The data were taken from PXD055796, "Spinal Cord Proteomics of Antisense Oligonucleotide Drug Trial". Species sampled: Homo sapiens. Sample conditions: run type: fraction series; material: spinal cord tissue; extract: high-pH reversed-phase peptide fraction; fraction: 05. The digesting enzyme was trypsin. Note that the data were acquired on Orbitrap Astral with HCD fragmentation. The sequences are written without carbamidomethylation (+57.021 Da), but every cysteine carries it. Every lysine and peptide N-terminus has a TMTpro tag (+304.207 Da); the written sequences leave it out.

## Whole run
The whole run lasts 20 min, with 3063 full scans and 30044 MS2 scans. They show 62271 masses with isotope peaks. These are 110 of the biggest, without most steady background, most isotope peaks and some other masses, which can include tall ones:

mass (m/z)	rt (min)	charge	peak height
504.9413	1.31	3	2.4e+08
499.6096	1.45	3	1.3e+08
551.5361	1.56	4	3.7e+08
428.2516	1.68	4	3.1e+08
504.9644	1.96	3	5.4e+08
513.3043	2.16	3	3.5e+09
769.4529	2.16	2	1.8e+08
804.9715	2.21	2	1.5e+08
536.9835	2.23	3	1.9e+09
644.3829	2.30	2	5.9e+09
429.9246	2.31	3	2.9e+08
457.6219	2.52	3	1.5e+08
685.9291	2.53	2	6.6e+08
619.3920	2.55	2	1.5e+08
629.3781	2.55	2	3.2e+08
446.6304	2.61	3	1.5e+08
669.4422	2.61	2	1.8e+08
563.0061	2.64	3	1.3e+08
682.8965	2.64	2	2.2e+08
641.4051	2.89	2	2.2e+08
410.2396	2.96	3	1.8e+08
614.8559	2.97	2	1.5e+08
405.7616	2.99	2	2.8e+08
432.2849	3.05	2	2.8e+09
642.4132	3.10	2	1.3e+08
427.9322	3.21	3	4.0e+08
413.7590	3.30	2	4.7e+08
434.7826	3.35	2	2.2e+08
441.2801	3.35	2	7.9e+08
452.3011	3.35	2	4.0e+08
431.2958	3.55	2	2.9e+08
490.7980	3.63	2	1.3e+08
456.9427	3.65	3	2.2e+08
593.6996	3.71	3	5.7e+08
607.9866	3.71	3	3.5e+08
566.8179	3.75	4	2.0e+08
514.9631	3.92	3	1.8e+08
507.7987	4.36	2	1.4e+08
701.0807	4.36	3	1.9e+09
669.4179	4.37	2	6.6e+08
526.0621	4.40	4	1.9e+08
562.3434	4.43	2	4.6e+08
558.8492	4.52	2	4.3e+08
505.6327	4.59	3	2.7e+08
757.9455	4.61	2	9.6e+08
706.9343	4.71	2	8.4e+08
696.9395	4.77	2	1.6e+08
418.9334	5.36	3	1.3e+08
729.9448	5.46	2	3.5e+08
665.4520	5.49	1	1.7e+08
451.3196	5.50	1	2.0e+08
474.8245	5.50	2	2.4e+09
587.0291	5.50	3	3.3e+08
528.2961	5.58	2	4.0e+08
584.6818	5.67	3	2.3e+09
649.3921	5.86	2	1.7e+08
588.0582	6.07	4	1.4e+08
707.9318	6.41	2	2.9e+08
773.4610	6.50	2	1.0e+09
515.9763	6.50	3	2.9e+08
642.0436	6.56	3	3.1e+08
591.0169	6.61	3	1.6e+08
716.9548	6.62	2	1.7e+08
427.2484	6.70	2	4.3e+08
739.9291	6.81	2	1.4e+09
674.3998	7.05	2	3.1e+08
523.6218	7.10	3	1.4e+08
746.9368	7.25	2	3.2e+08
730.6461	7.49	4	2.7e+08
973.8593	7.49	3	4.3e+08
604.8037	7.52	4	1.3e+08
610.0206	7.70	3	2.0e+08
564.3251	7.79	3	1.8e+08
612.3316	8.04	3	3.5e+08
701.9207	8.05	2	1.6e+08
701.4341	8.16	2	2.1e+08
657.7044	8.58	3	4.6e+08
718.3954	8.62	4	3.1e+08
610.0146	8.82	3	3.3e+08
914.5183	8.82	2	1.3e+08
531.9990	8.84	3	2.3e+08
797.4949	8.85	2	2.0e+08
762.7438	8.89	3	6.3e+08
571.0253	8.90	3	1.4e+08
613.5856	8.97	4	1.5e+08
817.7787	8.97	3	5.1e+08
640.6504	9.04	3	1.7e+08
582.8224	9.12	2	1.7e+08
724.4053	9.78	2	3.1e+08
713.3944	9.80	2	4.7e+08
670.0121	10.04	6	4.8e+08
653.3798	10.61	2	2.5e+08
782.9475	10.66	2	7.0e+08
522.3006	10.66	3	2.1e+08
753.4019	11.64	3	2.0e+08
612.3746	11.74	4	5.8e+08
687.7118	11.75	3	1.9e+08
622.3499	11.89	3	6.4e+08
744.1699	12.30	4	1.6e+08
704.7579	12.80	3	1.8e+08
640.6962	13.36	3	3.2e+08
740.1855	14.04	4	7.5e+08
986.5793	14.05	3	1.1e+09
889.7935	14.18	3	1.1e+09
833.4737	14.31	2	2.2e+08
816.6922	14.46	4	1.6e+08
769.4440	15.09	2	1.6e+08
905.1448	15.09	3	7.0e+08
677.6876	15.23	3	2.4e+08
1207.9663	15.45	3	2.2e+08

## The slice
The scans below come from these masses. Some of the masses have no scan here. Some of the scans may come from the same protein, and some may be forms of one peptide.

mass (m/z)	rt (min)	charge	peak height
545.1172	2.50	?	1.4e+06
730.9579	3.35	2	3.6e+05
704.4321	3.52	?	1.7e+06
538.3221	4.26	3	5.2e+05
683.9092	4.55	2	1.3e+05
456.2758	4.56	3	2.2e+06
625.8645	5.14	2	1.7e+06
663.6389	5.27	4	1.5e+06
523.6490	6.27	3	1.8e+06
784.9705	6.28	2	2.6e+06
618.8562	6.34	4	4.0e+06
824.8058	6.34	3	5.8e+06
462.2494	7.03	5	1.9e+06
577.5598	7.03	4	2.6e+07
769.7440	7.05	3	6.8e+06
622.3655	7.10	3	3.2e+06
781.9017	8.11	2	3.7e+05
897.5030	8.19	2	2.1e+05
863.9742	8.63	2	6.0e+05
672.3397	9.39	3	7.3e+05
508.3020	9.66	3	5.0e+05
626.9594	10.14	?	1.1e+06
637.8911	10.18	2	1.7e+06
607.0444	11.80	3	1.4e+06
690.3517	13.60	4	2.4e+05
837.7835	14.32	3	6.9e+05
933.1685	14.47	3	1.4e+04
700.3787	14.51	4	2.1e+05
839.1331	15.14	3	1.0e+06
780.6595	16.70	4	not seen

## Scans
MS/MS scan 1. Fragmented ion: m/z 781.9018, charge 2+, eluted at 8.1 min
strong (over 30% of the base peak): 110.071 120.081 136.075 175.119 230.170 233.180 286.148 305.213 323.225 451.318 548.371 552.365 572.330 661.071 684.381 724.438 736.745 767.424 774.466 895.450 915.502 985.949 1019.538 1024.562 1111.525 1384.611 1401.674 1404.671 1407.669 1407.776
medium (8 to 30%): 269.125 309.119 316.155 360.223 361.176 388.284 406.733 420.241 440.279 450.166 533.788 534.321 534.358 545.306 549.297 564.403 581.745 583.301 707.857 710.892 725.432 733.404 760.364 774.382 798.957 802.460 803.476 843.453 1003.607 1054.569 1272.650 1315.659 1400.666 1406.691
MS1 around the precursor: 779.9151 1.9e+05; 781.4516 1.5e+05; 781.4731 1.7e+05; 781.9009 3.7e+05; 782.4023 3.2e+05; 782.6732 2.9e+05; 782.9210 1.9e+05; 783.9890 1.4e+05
Matched peaks:
- 175.119: y1
- 895.450: y7
- 1111.525: y9
- 767.424: b4
- 286.148: y2-NH3
- 316.155: y5-H2O²⁺
- 120.081: imm(F)
- 305.213: intact tag
Peptide: FSEVFCSVQR (confidence 90%)

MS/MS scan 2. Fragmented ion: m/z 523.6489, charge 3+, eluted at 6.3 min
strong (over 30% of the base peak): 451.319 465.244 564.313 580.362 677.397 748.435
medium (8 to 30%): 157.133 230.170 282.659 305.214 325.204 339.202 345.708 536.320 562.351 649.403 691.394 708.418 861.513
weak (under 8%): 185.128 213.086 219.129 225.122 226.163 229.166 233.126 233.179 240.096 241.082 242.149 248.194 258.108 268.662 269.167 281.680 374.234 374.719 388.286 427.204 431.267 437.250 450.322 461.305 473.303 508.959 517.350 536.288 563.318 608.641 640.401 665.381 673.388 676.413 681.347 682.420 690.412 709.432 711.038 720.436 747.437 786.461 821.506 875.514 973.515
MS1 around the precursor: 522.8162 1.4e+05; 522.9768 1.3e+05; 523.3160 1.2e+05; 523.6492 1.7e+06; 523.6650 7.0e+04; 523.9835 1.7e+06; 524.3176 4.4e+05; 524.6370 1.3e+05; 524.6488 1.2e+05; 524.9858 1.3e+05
Matched peaks:
- 451.319: y1
- 226.163: y1²⁺
- 580.362: y2
- 708.418: y3
- 821.506: y4
- 465.244: b1
- 564.313: b2
- 677.397: b3
- 748.435: b4
- 861.513: b5
- 562.351: y2-H2O
- 281.680: y2-H2O²⁺
- 690.412: y3-H2O
- 691.394: y3-NH3
- 345.708: y3-H2O²⁺
- 875.514: y5-NH3
- 437.250: a1
- 536.320: a2
- 649.403: a3
- 720.436: a4
- 157.133: int(IA-CO)
- 185.128: int(IA)
- 240.096: int(QE-H2O)
- 242.149: int(LQ)
- 258.108: int(QE)
- 305.214: intact tag
Peptide: CVIALQEK (confidence 99%)

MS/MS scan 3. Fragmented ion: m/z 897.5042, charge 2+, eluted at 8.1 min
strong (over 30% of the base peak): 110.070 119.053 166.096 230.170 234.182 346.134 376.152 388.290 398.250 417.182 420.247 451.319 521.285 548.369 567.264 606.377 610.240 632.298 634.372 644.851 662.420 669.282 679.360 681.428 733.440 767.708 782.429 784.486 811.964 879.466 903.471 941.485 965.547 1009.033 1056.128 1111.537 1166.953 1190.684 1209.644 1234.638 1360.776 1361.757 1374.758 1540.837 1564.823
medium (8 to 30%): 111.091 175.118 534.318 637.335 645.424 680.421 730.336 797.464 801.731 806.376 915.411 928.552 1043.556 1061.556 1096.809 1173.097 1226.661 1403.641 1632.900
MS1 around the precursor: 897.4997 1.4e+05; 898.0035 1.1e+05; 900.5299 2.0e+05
Matched peaks:
- 451.319: y1
- 680.421: y3
- 1061.556: y6
- 1374.758: y9
- 521.285: b2
- 634.372: b3
- 733.440: b4
- 662.420: y3-H2O
- 1043.556: y6-H2O
- 606.377: a3
Peptide: DTLVSYMQTK (confidence 99%)

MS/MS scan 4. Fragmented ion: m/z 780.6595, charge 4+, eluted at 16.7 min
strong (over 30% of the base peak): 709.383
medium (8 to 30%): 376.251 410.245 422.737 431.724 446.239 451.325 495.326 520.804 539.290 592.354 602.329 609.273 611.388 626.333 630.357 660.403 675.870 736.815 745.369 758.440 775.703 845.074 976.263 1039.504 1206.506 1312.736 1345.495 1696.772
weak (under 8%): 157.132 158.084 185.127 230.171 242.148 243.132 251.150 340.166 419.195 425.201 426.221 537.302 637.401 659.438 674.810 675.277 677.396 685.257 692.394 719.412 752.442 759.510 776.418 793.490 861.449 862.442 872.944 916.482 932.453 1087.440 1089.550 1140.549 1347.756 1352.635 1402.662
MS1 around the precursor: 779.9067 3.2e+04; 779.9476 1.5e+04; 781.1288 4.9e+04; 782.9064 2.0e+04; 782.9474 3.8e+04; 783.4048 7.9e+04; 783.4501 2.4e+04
Matched peaks: none
Peptide: no confident match

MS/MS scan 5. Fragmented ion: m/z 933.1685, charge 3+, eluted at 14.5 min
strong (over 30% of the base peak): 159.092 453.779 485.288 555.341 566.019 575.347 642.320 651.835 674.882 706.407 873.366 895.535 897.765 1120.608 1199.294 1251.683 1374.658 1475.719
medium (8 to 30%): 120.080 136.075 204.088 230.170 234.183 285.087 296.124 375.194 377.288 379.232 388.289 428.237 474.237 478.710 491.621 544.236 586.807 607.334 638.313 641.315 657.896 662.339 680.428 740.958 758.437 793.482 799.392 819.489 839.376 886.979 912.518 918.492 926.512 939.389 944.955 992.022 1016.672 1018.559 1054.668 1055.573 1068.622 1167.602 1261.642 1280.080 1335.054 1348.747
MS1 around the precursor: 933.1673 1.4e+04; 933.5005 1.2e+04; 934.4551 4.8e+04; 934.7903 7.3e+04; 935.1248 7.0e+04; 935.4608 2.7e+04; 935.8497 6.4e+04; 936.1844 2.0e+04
Matched peaks:
- 895.535: y9
- 1055.573: y10
- 1251.683: y12
- 1348.747: y13
- 674.882: y13²⁺
- 607.334: b4
- 706.407: b5
- 819.489: b6
- 1120.608: b8
- 474.237: int(VCLT)
- 159.092: imm(W)
Peptide: TSGGVLWDLESPPVCLTVGPGPVR (confidence 90%)

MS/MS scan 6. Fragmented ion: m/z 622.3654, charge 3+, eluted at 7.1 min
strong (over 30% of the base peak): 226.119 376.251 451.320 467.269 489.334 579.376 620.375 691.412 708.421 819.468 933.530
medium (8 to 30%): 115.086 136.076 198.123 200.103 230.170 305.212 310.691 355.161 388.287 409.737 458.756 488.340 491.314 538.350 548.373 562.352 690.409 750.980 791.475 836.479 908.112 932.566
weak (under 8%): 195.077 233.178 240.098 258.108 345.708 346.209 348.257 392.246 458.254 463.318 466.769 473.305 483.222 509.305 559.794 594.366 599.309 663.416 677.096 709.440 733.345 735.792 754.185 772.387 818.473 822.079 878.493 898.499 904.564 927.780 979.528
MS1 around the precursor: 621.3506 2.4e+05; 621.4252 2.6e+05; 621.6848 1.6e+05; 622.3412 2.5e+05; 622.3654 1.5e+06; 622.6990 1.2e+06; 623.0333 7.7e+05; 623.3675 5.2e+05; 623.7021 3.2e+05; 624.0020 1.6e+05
Matched peaks:
- 451.320: y1
- 579.376: y2
- 708.421: y3
- 836.479: y4
- 933.530: y5
- 467.269: y5²⁺
- 376.251: b1
- 489.334: b2
- 620.375: b3
- 691.412: b4
- 819.468: b5
- 562.352: y2-NH3
- 690.409: y3-H2O
- 345.708: y3-H2O²⁺
- 818.473: y4-H2O
- 409.737: y4-H2O²⁺
- 458.756: y5-NH3²⁺
- 348.257: a1
- 663.416: a4
- 791.475: a5
- 198.123: int(PQ-CO)
- 200.103: int(AQ)
- 226.119: int(PQ)
- 240.098: int(QE-H2O)
- 258.108: int(QE)
- 355.161: int(PQE)
- 483.222: int(PQEQ)
- 305.212: intact tag
Peptide: AIMAQLPQEQK (confidence 99%)

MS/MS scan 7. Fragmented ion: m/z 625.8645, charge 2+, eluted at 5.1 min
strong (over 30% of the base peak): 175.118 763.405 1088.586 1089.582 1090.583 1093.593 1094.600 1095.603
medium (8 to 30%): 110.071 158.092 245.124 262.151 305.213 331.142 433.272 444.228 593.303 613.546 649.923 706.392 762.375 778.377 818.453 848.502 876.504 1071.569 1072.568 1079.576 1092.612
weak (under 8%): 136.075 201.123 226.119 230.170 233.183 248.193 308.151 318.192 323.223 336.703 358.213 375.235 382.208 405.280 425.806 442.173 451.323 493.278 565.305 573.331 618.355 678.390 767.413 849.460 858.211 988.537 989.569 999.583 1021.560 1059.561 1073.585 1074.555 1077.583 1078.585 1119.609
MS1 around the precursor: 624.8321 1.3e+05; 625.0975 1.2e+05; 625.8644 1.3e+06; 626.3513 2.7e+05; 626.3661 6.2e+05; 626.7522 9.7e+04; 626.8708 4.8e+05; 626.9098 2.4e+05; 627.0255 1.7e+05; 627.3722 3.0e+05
Matched peaks:
- 175.118: y1
- 262.151: y2
- 375.235: y3
- 818.453: y7
- 433.272: b1
- 593.303: b2
- 706.392: b3
- 763.405: b4
- 876.504: b5
- 989.569: b6
- 158.092: y1-NH3
- 245.124: y2-NH3
- 358.213: y3-NH3
- 405.280: a1
- 565.305: a2
- 678.390: a3
- 848.502: a5
- 331.142: int(CLG)
- 444.228: int(CLGL)
- 305.213: intact tag
Peptide: QCLGLLSR (confidence 99%)

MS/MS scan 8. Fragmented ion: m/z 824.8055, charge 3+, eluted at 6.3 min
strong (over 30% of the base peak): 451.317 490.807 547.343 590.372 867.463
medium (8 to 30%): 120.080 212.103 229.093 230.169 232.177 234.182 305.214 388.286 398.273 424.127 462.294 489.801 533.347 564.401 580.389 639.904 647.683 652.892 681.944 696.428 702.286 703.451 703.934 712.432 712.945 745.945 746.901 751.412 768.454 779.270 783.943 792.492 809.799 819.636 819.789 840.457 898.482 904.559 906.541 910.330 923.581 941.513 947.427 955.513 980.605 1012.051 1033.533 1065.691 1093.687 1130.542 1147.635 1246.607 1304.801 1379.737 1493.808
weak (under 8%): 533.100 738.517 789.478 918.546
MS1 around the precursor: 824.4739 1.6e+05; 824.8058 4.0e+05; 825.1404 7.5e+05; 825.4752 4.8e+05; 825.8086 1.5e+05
Matched peaks:
- 451.317: y1
- 564.401: y2
- 792.492: y4
- 906.541: y5
- 1379.737: y9
- 746.901: y10²⁺
- 923.581: b3
- 462.294: b3²⁺
- 980.605: b4
- 490.807: b4²⁺
- 1093.687: b5
- 547.343: b5²⁺
- 1304.801: b7
- 652.892: b7²⁺
- 783.943: b9²⁺
- 1065.691: a5
- 212.103: int(PN)
- 229.093: int(NN)
- 702.286: int(PNFDNN)
- 120.080: imm(F)
- 305.214: intact tag
Peptide: KGEGLPNFDNNNIK (confidence 99%)

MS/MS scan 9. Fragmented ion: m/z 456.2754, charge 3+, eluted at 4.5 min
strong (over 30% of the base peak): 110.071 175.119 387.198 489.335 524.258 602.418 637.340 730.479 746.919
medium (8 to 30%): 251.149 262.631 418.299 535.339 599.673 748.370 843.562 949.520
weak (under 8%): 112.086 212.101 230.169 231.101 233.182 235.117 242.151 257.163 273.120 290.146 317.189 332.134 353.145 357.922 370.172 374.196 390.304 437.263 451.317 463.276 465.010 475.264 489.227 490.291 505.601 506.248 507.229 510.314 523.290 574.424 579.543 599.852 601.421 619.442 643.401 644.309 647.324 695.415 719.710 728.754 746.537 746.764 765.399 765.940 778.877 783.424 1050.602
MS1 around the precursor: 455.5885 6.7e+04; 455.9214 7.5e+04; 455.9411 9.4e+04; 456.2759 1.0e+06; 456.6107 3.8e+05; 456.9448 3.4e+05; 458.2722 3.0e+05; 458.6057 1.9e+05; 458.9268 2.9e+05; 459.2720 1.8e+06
Matched peaks:
- 175.119: y1
- 290.146: y2
- 387.198: y3
- 524.258: y4
- 262.631: y4²⁺
- 637.340: y5
- 765.399: y6
- 949.520: y8
- 475.264: y8²⁺
- 418.299: b1
- 489.335: b2
- 602.418: b3
- 730.479: b4
- 843.562: b5
- 273.120: y2-NH3
- 370.172: y3-NH3
- 506.248: y4-H2O
- 507.229: y4-NH3
- 748.370: y6-NH3
- 374.196: y6-H2O²⁺
- 390.304: a1
- 574.424: a3
- 235.117: int(HP)
- 242.151: int(LQ)
- 251.149: int(LH)
- 110.071: imm(H)
- 112.086: imm(R-NH3)
Peptide: LALQLHPDR (confidence 99%)

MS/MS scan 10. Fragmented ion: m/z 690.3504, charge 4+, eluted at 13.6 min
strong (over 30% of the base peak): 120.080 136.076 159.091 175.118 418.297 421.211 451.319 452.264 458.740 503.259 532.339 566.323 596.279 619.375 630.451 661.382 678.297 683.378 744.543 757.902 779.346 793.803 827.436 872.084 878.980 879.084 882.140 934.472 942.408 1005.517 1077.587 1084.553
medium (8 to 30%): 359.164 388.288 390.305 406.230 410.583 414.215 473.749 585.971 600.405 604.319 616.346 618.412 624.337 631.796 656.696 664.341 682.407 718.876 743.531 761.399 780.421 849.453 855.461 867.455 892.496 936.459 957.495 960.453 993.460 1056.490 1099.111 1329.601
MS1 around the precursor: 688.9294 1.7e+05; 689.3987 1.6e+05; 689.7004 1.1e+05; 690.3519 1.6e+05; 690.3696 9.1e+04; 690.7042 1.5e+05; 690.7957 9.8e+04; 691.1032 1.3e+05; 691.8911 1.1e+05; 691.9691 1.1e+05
Matched peaks:
- 175.118: y1
- 678.297: y6
- 779.346: y7
- 942.408: y8
- 418.297: b1
- 532.339: b2
- 661.382: b3
- 934.472: b6
- 1005.517: b7
- 390.305: a1
- 136.076: imm(Y)
Peptide: LNEESGALLQCALLYTSCAGQR (confidence 90%)

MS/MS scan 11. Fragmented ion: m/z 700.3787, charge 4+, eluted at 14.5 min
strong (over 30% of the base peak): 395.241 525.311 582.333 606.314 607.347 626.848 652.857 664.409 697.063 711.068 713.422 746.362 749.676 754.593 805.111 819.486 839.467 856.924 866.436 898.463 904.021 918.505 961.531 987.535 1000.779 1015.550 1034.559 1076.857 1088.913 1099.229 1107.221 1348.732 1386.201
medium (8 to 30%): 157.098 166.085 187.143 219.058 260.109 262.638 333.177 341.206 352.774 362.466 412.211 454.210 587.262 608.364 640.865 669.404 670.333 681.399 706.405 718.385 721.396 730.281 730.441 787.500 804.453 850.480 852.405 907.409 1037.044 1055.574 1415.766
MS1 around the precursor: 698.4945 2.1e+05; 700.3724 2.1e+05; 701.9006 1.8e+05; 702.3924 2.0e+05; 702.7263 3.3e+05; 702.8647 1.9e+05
Matched peaks:
- 525.311: y5
- 582.333: y6
- 681.399: y7
- 341.206: y7²⁺
- 1055.574: y10
- 1348.732: y13
- 718.385: y14²⁺
- 839.467: y16²⁺
- 607.347: b4
- 706.405: b5
- 819.486: b6
Peptide: TSGGVLWDLESPPVCLTVGPGPVR with an M+1 precursor (confidence 90%)

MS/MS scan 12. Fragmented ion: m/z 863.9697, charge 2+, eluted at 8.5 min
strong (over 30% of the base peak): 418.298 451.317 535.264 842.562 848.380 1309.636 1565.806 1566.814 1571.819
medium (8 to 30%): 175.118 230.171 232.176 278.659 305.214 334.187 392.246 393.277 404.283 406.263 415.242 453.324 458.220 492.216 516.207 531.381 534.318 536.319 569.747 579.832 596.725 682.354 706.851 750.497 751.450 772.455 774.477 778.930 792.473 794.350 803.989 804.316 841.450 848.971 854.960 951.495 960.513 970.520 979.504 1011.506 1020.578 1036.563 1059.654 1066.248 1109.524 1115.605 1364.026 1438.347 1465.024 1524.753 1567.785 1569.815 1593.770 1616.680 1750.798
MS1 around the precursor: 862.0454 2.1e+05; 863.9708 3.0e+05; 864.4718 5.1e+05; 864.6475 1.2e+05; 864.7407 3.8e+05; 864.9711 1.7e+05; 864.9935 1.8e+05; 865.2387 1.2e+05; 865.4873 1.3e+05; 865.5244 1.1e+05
Matched peaks:
- 175.118: y1
- 535.264: y4
- 1109.524: y10
- 1309.636: y12
- 418.298: b1
- 531.381: b2
- 792.473: b5
- 854.960: parent-H2O²⁺
- 305.214: intact tag
Peptide: LLSSSLTADCSLR (confidence 99%)

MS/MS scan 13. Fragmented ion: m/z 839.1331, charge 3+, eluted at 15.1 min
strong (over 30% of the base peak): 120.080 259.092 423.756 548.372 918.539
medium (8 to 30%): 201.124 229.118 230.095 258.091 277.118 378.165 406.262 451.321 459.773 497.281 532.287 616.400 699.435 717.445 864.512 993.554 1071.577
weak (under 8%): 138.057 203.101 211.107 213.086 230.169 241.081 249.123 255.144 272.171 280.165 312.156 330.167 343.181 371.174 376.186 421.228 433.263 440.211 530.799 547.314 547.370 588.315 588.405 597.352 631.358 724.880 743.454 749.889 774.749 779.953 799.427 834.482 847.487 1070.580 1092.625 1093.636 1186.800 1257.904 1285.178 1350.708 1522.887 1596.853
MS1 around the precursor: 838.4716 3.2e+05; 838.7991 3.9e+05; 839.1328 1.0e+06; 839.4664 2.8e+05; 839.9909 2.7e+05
Matched peaks:
- 451.321: y1
- 548.372: y2
- 918.539: y5
- 459.773: y5²⁺
- 406.262: b1
- 616.400: b3
- 717.445: b4
- 864.512: b5
- 993.554: b6
- 1092.625: b7
- 1350.708: b9
- 1596.853: b11
- 699.435: b4-H2O
- 588.405: a3
- 201.124: int(EV-CO)
- 211.107: int(EV-H2O)
- 229.118: int(EV)
- 230.095: int(PC-CO)
- 241.081: int(EE-H2O)
- 249.123: int(TF)
- 258.091: int(PC)
- 259.092: int(EE)
- 277.118: int(FE)
- 371.174: int(PCI)
- 376.186: int(FEV)
- 378.165: int(TFE)
- 120.080: imm(F)
- 1093.636: b7 isotope
Peptide: TPITFEVEEFVPCIPK with an M+1 precursor (confidence 99%)

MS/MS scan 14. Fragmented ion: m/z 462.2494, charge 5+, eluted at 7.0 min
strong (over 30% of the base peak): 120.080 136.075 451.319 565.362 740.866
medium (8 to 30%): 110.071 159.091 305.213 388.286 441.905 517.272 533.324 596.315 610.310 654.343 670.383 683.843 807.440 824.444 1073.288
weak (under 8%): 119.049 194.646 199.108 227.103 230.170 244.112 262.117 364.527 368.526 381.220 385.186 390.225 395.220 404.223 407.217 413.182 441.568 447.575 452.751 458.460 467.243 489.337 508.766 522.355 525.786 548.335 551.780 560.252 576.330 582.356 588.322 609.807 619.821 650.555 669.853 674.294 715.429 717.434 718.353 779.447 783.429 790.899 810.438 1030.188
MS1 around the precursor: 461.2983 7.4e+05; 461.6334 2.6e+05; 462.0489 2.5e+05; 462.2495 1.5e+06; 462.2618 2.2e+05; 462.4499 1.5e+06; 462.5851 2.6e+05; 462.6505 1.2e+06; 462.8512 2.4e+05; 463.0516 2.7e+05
Matched peaks:
- 451.319: y1
- 565.362: y2
- 533.324: b2
- 670.383: b3
- 807.440: b4
- 404.223: b4²⁺
- 452.751: b5²⁺
- 517.272: b6²⁺
- 610.310: b7²⁺
- 683.843: b8²⁺
- 740.866: b9²⁺
- 548.335: y2-NH3
- 395.220: b4-H2O²⁺
- 779.447: a4
- 199.108: int(PE-CO)
- 227.103: int(PE)
- 262.117: int(FN)
- 413.182: int(PEW)
- 560.252: int(PEWF)
- 674.294: int(PEWFN)
- 110.071: imm(H)
- 120.080: imm(F)
- 136.075: imm(Y)
- 159.091: imm(W)
- 305.213: intact tag
Peptide: LDHHPEWFNVYNK (confidence 99%)

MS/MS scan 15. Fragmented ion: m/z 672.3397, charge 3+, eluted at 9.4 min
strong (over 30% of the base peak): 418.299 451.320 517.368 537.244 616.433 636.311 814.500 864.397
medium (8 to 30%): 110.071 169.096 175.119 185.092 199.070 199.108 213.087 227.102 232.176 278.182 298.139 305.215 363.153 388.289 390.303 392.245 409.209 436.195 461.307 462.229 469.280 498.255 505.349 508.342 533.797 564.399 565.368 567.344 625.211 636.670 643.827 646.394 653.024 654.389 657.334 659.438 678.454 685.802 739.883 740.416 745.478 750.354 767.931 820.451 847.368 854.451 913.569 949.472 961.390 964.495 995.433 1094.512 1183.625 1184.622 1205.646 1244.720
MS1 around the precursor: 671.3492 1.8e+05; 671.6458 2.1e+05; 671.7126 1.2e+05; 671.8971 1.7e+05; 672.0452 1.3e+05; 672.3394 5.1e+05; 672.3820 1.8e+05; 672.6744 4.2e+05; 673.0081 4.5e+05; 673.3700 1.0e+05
Matched peaks:
- 175.119: y1
- 436.195: y3
- 537.244: y4
- 636.311: y5
- 750.354: y6
- 864.397: y7
- 418.299: b1
- 517.368: b2
- 616.433: b3
- 745.478: b4
- 847.368: y7-NH3
- 390.303: a1
- 305.215: intact tag
Peptide: LVVECVM[Oxidation]NNVTCTR (confidence 99%)

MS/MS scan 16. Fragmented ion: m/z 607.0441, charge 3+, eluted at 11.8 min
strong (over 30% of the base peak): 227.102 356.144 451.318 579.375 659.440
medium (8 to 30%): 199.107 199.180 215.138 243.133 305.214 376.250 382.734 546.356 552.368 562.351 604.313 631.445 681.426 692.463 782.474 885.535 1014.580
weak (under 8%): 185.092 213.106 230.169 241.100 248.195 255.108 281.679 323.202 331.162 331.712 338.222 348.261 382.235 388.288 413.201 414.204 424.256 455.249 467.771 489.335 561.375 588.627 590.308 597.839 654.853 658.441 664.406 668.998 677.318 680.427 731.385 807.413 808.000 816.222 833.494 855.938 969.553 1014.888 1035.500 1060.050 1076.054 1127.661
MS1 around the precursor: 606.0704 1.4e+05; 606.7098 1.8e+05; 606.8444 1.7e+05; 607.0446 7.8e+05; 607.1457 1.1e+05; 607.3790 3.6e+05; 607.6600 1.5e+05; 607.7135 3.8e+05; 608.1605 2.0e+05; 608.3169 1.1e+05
Matched peaks:
- 451.318: y1
- 579.375: y2
- 692.463: y3
- 376.250: b1
- 489.335: b2
- 546.356: b3
- 659.440: b4
- 885.535: b6
- 1014.580: b7
- 1127.661: b8
- 562.351: y2-NH3
- 281.679: y2-NH3²⁺
- 338.222: y3-NH3²⁺
- 631.445: a4
- 199.107: int(PE-CO)
- 215.138: int(EL-CO)
- 227.102: int(PE)
- 243.133: int(EL)
- 356.144: int(PEE)
- 305.214: intact tag
Peptide: AIGLPEELIQK (confidence 99%)

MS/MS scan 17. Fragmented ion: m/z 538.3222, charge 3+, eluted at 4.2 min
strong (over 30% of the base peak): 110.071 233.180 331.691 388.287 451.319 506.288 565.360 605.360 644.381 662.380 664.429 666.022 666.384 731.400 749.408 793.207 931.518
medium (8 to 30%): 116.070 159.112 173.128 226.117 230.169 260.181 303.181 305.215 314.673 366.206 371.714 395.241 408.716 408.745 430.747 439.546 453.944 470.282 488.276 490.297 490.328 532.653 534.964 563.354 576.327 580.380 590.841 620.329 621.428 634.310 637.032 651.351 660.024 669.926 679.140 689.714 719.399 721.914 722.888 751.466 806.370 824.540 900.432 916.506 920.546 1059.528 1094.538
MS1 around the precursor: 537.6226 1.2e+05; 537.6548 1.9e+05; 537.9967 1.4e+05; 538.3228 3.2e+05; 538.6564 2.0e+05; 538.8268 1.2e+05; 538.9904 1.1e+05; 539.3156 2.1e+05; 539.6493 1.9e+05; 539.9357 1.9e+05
Matched peaks:
- 451.319: y1
- 565.360: y2
- 664.429: y3
- 751.466: y4
- 506.288: b3
- 605.360: b4
- 662.380: b5
- 749.408: b6
- 488.276: b3-H2O
- 731.400: b6-H2O
- 931.518: b8-H2O
- 532.653: parent-NH3³⁺
- 305.215: intact tag
Peptide: GGSVGSLSVNK (confidence 99%)

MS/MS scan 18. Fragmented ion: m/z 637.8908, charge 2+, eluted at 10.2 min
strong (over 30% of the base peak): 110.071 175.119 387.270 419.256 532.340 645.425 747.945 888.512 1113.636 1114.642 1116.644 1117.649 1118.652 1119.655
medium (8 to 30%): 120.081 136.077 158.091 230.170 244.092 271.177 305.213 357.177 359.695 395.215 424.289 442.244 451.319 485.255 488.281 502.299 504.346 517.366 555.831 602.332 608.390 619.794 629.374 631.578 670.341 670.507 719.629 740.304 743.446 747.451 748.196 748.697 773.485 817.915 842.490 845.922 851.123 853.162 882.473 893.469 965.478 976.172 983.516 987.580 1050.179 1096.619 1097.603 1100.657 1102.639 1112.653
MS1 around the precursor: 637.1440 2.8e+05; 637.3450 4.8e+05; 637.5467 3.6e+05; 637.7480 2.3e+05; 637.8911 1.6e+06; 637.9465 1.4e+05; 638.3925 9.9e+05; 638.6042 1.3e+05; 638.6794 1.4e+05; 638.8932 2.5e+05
Matched peaks:
- 175.119: y1
- 387.270: y3
- 502.299: y4
- 743.446: y6
- 419.256: b1
- 532.340: b2
- 645.425: b3
- 773.485: b4
- 888.512: b5
- 987.580: b6
- 1100.657: b7
- 158.091: y1-NH3
- 271.177: y2-NH3
- 504.346: a2
- 629.374: parent-NH3²⁺
- 357.177: int(LQD)
- 305.213: intact tag
Peptide: NLLQDVLR (confidence 99%)

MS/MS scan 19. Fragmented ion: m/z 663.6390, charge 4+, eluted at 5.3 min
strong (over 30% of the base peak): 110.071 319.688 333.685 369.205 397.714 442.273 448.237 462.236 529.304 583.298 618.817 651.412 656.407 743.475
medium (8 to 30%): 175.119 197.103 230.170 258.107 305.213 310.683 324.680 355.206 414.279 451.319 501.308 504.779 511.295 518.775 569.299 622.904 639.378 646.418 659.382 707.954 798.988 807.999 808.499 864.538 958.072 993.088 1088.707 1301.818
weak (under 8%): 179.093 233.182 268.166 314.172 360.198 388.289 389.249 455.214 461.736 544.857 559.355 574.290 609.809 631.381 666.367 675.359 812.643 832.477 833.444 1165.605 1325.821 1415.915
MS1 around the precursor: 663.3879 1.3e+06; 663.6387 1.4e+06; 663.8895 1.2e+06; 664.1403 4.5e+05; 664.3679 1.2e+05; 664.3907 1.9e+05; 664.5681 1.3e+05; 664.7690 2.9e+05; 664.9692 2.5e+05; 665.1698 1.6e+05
Matched peaks:
- 175.119: y1
- 389.249: y3
- 559.355: y5
- 656.407: y6
- 1088.707: y7
- 544.857: y7²⁺
- 622.904: y9²⁺
- 1301.818: y10
- 651.412: y10²⁺
- 707.954: y11²⁺
- 743.475: y12²⁺
- 807.999: y13²⁺
- 864.538: y14²⁺
- 993.088: y17²⁺
- 442.273: b1
- 529.304: b2
- 666.367: b3
- 333.685: b3²⁺
- 369.205: b4²⁺
- 397.714: b5²⁺
- 462.236: b6²⁺
- 518.775: b7²⁺
- 583.298: b8²⁺
- 618.817: b9²⁺
- 675.359: b10²⁺
- 639.378: y6-NH3
- 798.988: y13-H2O²⁺
- 511.295: b2-H2O
- 324.680: b3-H2O²⁺
- 360.198: b4-H2O²⁺
- 574.290: b8-H2O²⁺
- 609.809: b9-H2O²⁺
- 414.279: a1
- 501.308: a2
- 258.107: int(AGE)
- 268.166: int(PAV)
- 314.172: int(LEA)
- 646.418: int(GGVK)
- 110.071: imm(H)
- 305.213: intact tag
- 808.499: y13²⁺ isotope
Peptide: HSHAGELEALGGVKPAVLTR with an M+1 precursor (confidence 99%)

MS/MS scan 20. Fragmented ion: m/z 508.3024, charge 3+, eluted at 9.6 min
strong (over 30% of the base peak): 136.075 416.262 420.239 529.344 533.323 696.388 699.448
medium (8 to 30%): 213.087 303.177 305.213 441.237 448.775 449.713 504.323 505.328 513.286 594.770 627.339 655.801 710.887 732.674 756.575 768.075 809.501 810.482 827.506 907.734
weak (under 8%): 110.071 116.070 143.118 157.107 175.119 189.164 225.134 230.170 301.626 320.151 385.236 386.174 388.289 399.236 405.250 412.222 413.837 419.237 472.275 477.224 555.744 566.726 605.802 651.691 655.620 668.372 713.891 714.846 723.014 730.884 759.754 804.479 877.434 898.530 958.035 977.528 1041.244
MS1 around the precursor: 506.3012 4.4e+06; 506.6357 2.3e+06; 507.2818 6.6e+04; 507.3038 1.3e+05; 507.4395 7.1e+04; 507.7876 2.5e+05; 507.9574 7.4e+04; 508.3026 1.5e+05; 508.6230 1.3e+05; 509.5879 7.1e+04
Matched peaks:
- 175.119: y1
- 303.177: y2
- 416.262: y3
- 529.344: y4
- 699.448: y6
- 827.506: y7
- 420.239: b1
- 533.323: b2
- 696.388: b3
- 157.107: y1-H2O
- 399.236: y3-NH3
- 810.482: y7-NH3
- 977.528: b6-NH3
- 505.328: a2
- 136.075: imm(Y)
- 305.213: intact tag
Peptide: DLYQGLLLQR (confidence 99%)

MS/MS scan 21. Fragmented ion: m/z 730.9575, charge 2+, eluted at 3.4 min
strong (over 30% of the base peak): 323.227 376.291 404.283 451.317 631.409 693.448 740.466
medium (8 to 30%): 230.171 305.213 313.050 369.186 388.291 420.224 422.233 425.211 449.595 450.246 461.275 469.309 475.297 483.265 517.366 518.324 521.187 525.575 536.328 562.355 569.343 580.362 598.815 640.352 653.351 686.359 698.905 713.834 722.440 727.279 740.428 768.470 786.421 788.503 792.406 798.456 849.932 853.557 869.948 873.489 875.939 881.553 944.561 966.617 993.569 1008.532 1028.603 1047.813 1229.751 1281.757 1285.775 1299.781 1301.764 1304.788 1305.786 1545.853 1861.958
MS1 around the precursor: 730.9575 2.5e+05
Matched peaks: none
Peptide: unknown

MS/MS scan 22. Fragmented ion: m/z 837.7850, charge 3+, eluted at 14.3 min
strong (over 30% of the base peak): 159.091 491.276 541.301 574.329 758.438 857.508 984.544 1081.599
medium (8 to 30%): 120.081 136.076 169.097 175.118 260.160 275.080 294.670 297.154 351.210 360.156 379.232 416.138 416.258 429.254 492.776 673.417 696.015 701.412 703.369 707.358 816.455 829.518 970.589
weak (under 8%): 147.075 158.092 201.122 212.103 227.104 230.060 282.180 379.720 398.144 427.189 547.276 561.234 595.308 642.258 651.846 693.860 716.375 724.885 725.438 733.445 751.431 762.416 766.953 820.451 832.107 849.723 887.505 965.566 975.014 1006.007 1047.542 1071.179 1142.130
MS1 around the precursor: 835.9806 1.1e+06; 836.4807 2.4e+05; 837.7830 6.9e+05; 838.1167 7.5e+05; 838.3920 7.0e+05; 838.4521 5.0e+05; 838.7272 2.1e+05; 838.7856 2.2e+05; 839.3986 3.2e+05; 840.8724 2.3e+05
Matched peaks:
- 175.118: y1
- 416.258: y3
- 574.329: y5
- 703.369: y6
- 816.455: y7
- 984.544: y9
- 492.776: y9²⁺
- 1081.599: y10
- 541.301: y10²⁺
- 491.276: b2
- 701.412: b4
- 758.438: b5
- 857.508: b6
- 970.589: b7
- 158.092: y1-NH3
- 673.417: a4
- 832.107: parent-NH3³⁺
- 169.097: int(PA)
- 227.104: int(EP)
- 275.080: int(CN)
- 282.180: int(PAL)
- 379.232: int(PPAL)
- 595.308: int(PPALES)
- 159.091: imm(W)
Peptide: GEPLGVICNWPPALESALQR (confidence 99%)

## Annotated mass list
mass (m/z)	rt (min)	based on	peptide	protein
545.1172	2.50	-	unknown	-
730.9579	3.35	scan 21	unknown	-
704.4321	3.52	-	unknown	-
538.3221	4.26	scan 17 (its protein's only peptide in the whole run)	GGSVGSLSVNK	CCDC136 (rests on one peptide)
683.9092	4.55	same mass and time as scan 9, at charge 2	LALQLHPDR	DNAJB11
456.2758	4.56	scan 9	LALQLHPDR	DNAJB11
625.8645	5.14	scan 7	QCLGLLSR	NUP205
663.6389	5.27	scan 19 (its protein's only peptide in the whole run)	HSHAGELEALGGVKPAVLTR with an M+1 precursor	SLC4A1 (rests on one peptide)
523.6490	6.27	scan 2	CVIALQEK	CTNNA1
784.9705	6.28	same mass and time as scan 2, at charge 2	CVIALQEK	CTNNA1
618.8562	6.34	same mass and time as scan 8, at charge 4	KGEGLPNFDNNNIK	DNAJB11
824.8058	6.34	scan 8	KGEGLPNFDNNNIK	DNAJB11
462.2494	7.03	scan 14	LDHHPEWFNVYNK	PCBD1
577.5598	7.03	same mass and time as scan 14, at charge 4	LDHHPEWFNVYNK	PCBD1
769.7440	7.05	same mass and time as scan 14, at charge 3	LDHHPEWFNVYNK	PCBD1
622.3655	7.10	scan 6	AIMAQLPQEQK	CTNNA1
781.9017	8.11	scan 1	FSEVFCSVQR	RNF213
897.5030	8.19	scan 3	DTLVSYMQTK	RNF213
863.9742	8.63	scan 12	LLSSSLTADCSLR	NAA30
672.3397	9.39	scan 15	LVVECVM[Oxidation]NNVTCTR	FABP5
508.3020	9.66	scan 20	DLYQGLLLQR	RNF213
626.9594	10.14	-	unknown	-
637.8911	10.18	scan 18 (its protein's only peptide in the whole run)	NLLQDVLR	FCSK (rests on one peptide)
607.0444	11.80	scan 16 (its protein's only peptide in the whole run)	AIGLPEELIQK	FABP1 (rests on one peptide)
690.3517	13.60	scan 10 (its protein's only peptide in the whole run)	LNEESGALLQCALLYTSCAGQR	SEC24C (rests on one peptide)
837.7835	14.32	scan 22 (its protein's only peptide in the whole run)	GEPLGVICNWPPALESALQR	DIP2B (rests on one peptide)
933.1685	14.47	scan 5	TSGGVLWDLESPPVCLTVGPGPVR	ARHGEF10L
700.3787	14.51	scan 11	TSGGVLWDLESPPVCLTVGPGPVR with an M+1 precursor	ARHGEF10L
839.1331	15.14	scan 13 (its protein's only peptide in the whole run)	TPITFEVEEFVPCIPK with an M+1 precursor	DOCK9 (rests on one peptide)
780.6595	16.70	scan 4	unknown	-

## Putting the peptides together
- Scans 1, 3 and 20: 3 peptides of E3 ubiquitin-protein ligase RNF213 (RNF213, Q63HN8). These scans cover residues 1609-1618, 2349-2358 and 5160-5169 of its 5207 residues.
- Scans 2 and 6: 2 peptides of Catenin alpha-1 (CTNNA1, P35221). These scans cover residues 526-533 and 671-681 of its 906 residues.
- Scans 8 and 9: 2 peptides of DnaJ homolog subfamily B member 11 (DNAJB11, Q9UBS4). These scans cover residues 48-56 and 302-315 of its 358 residues.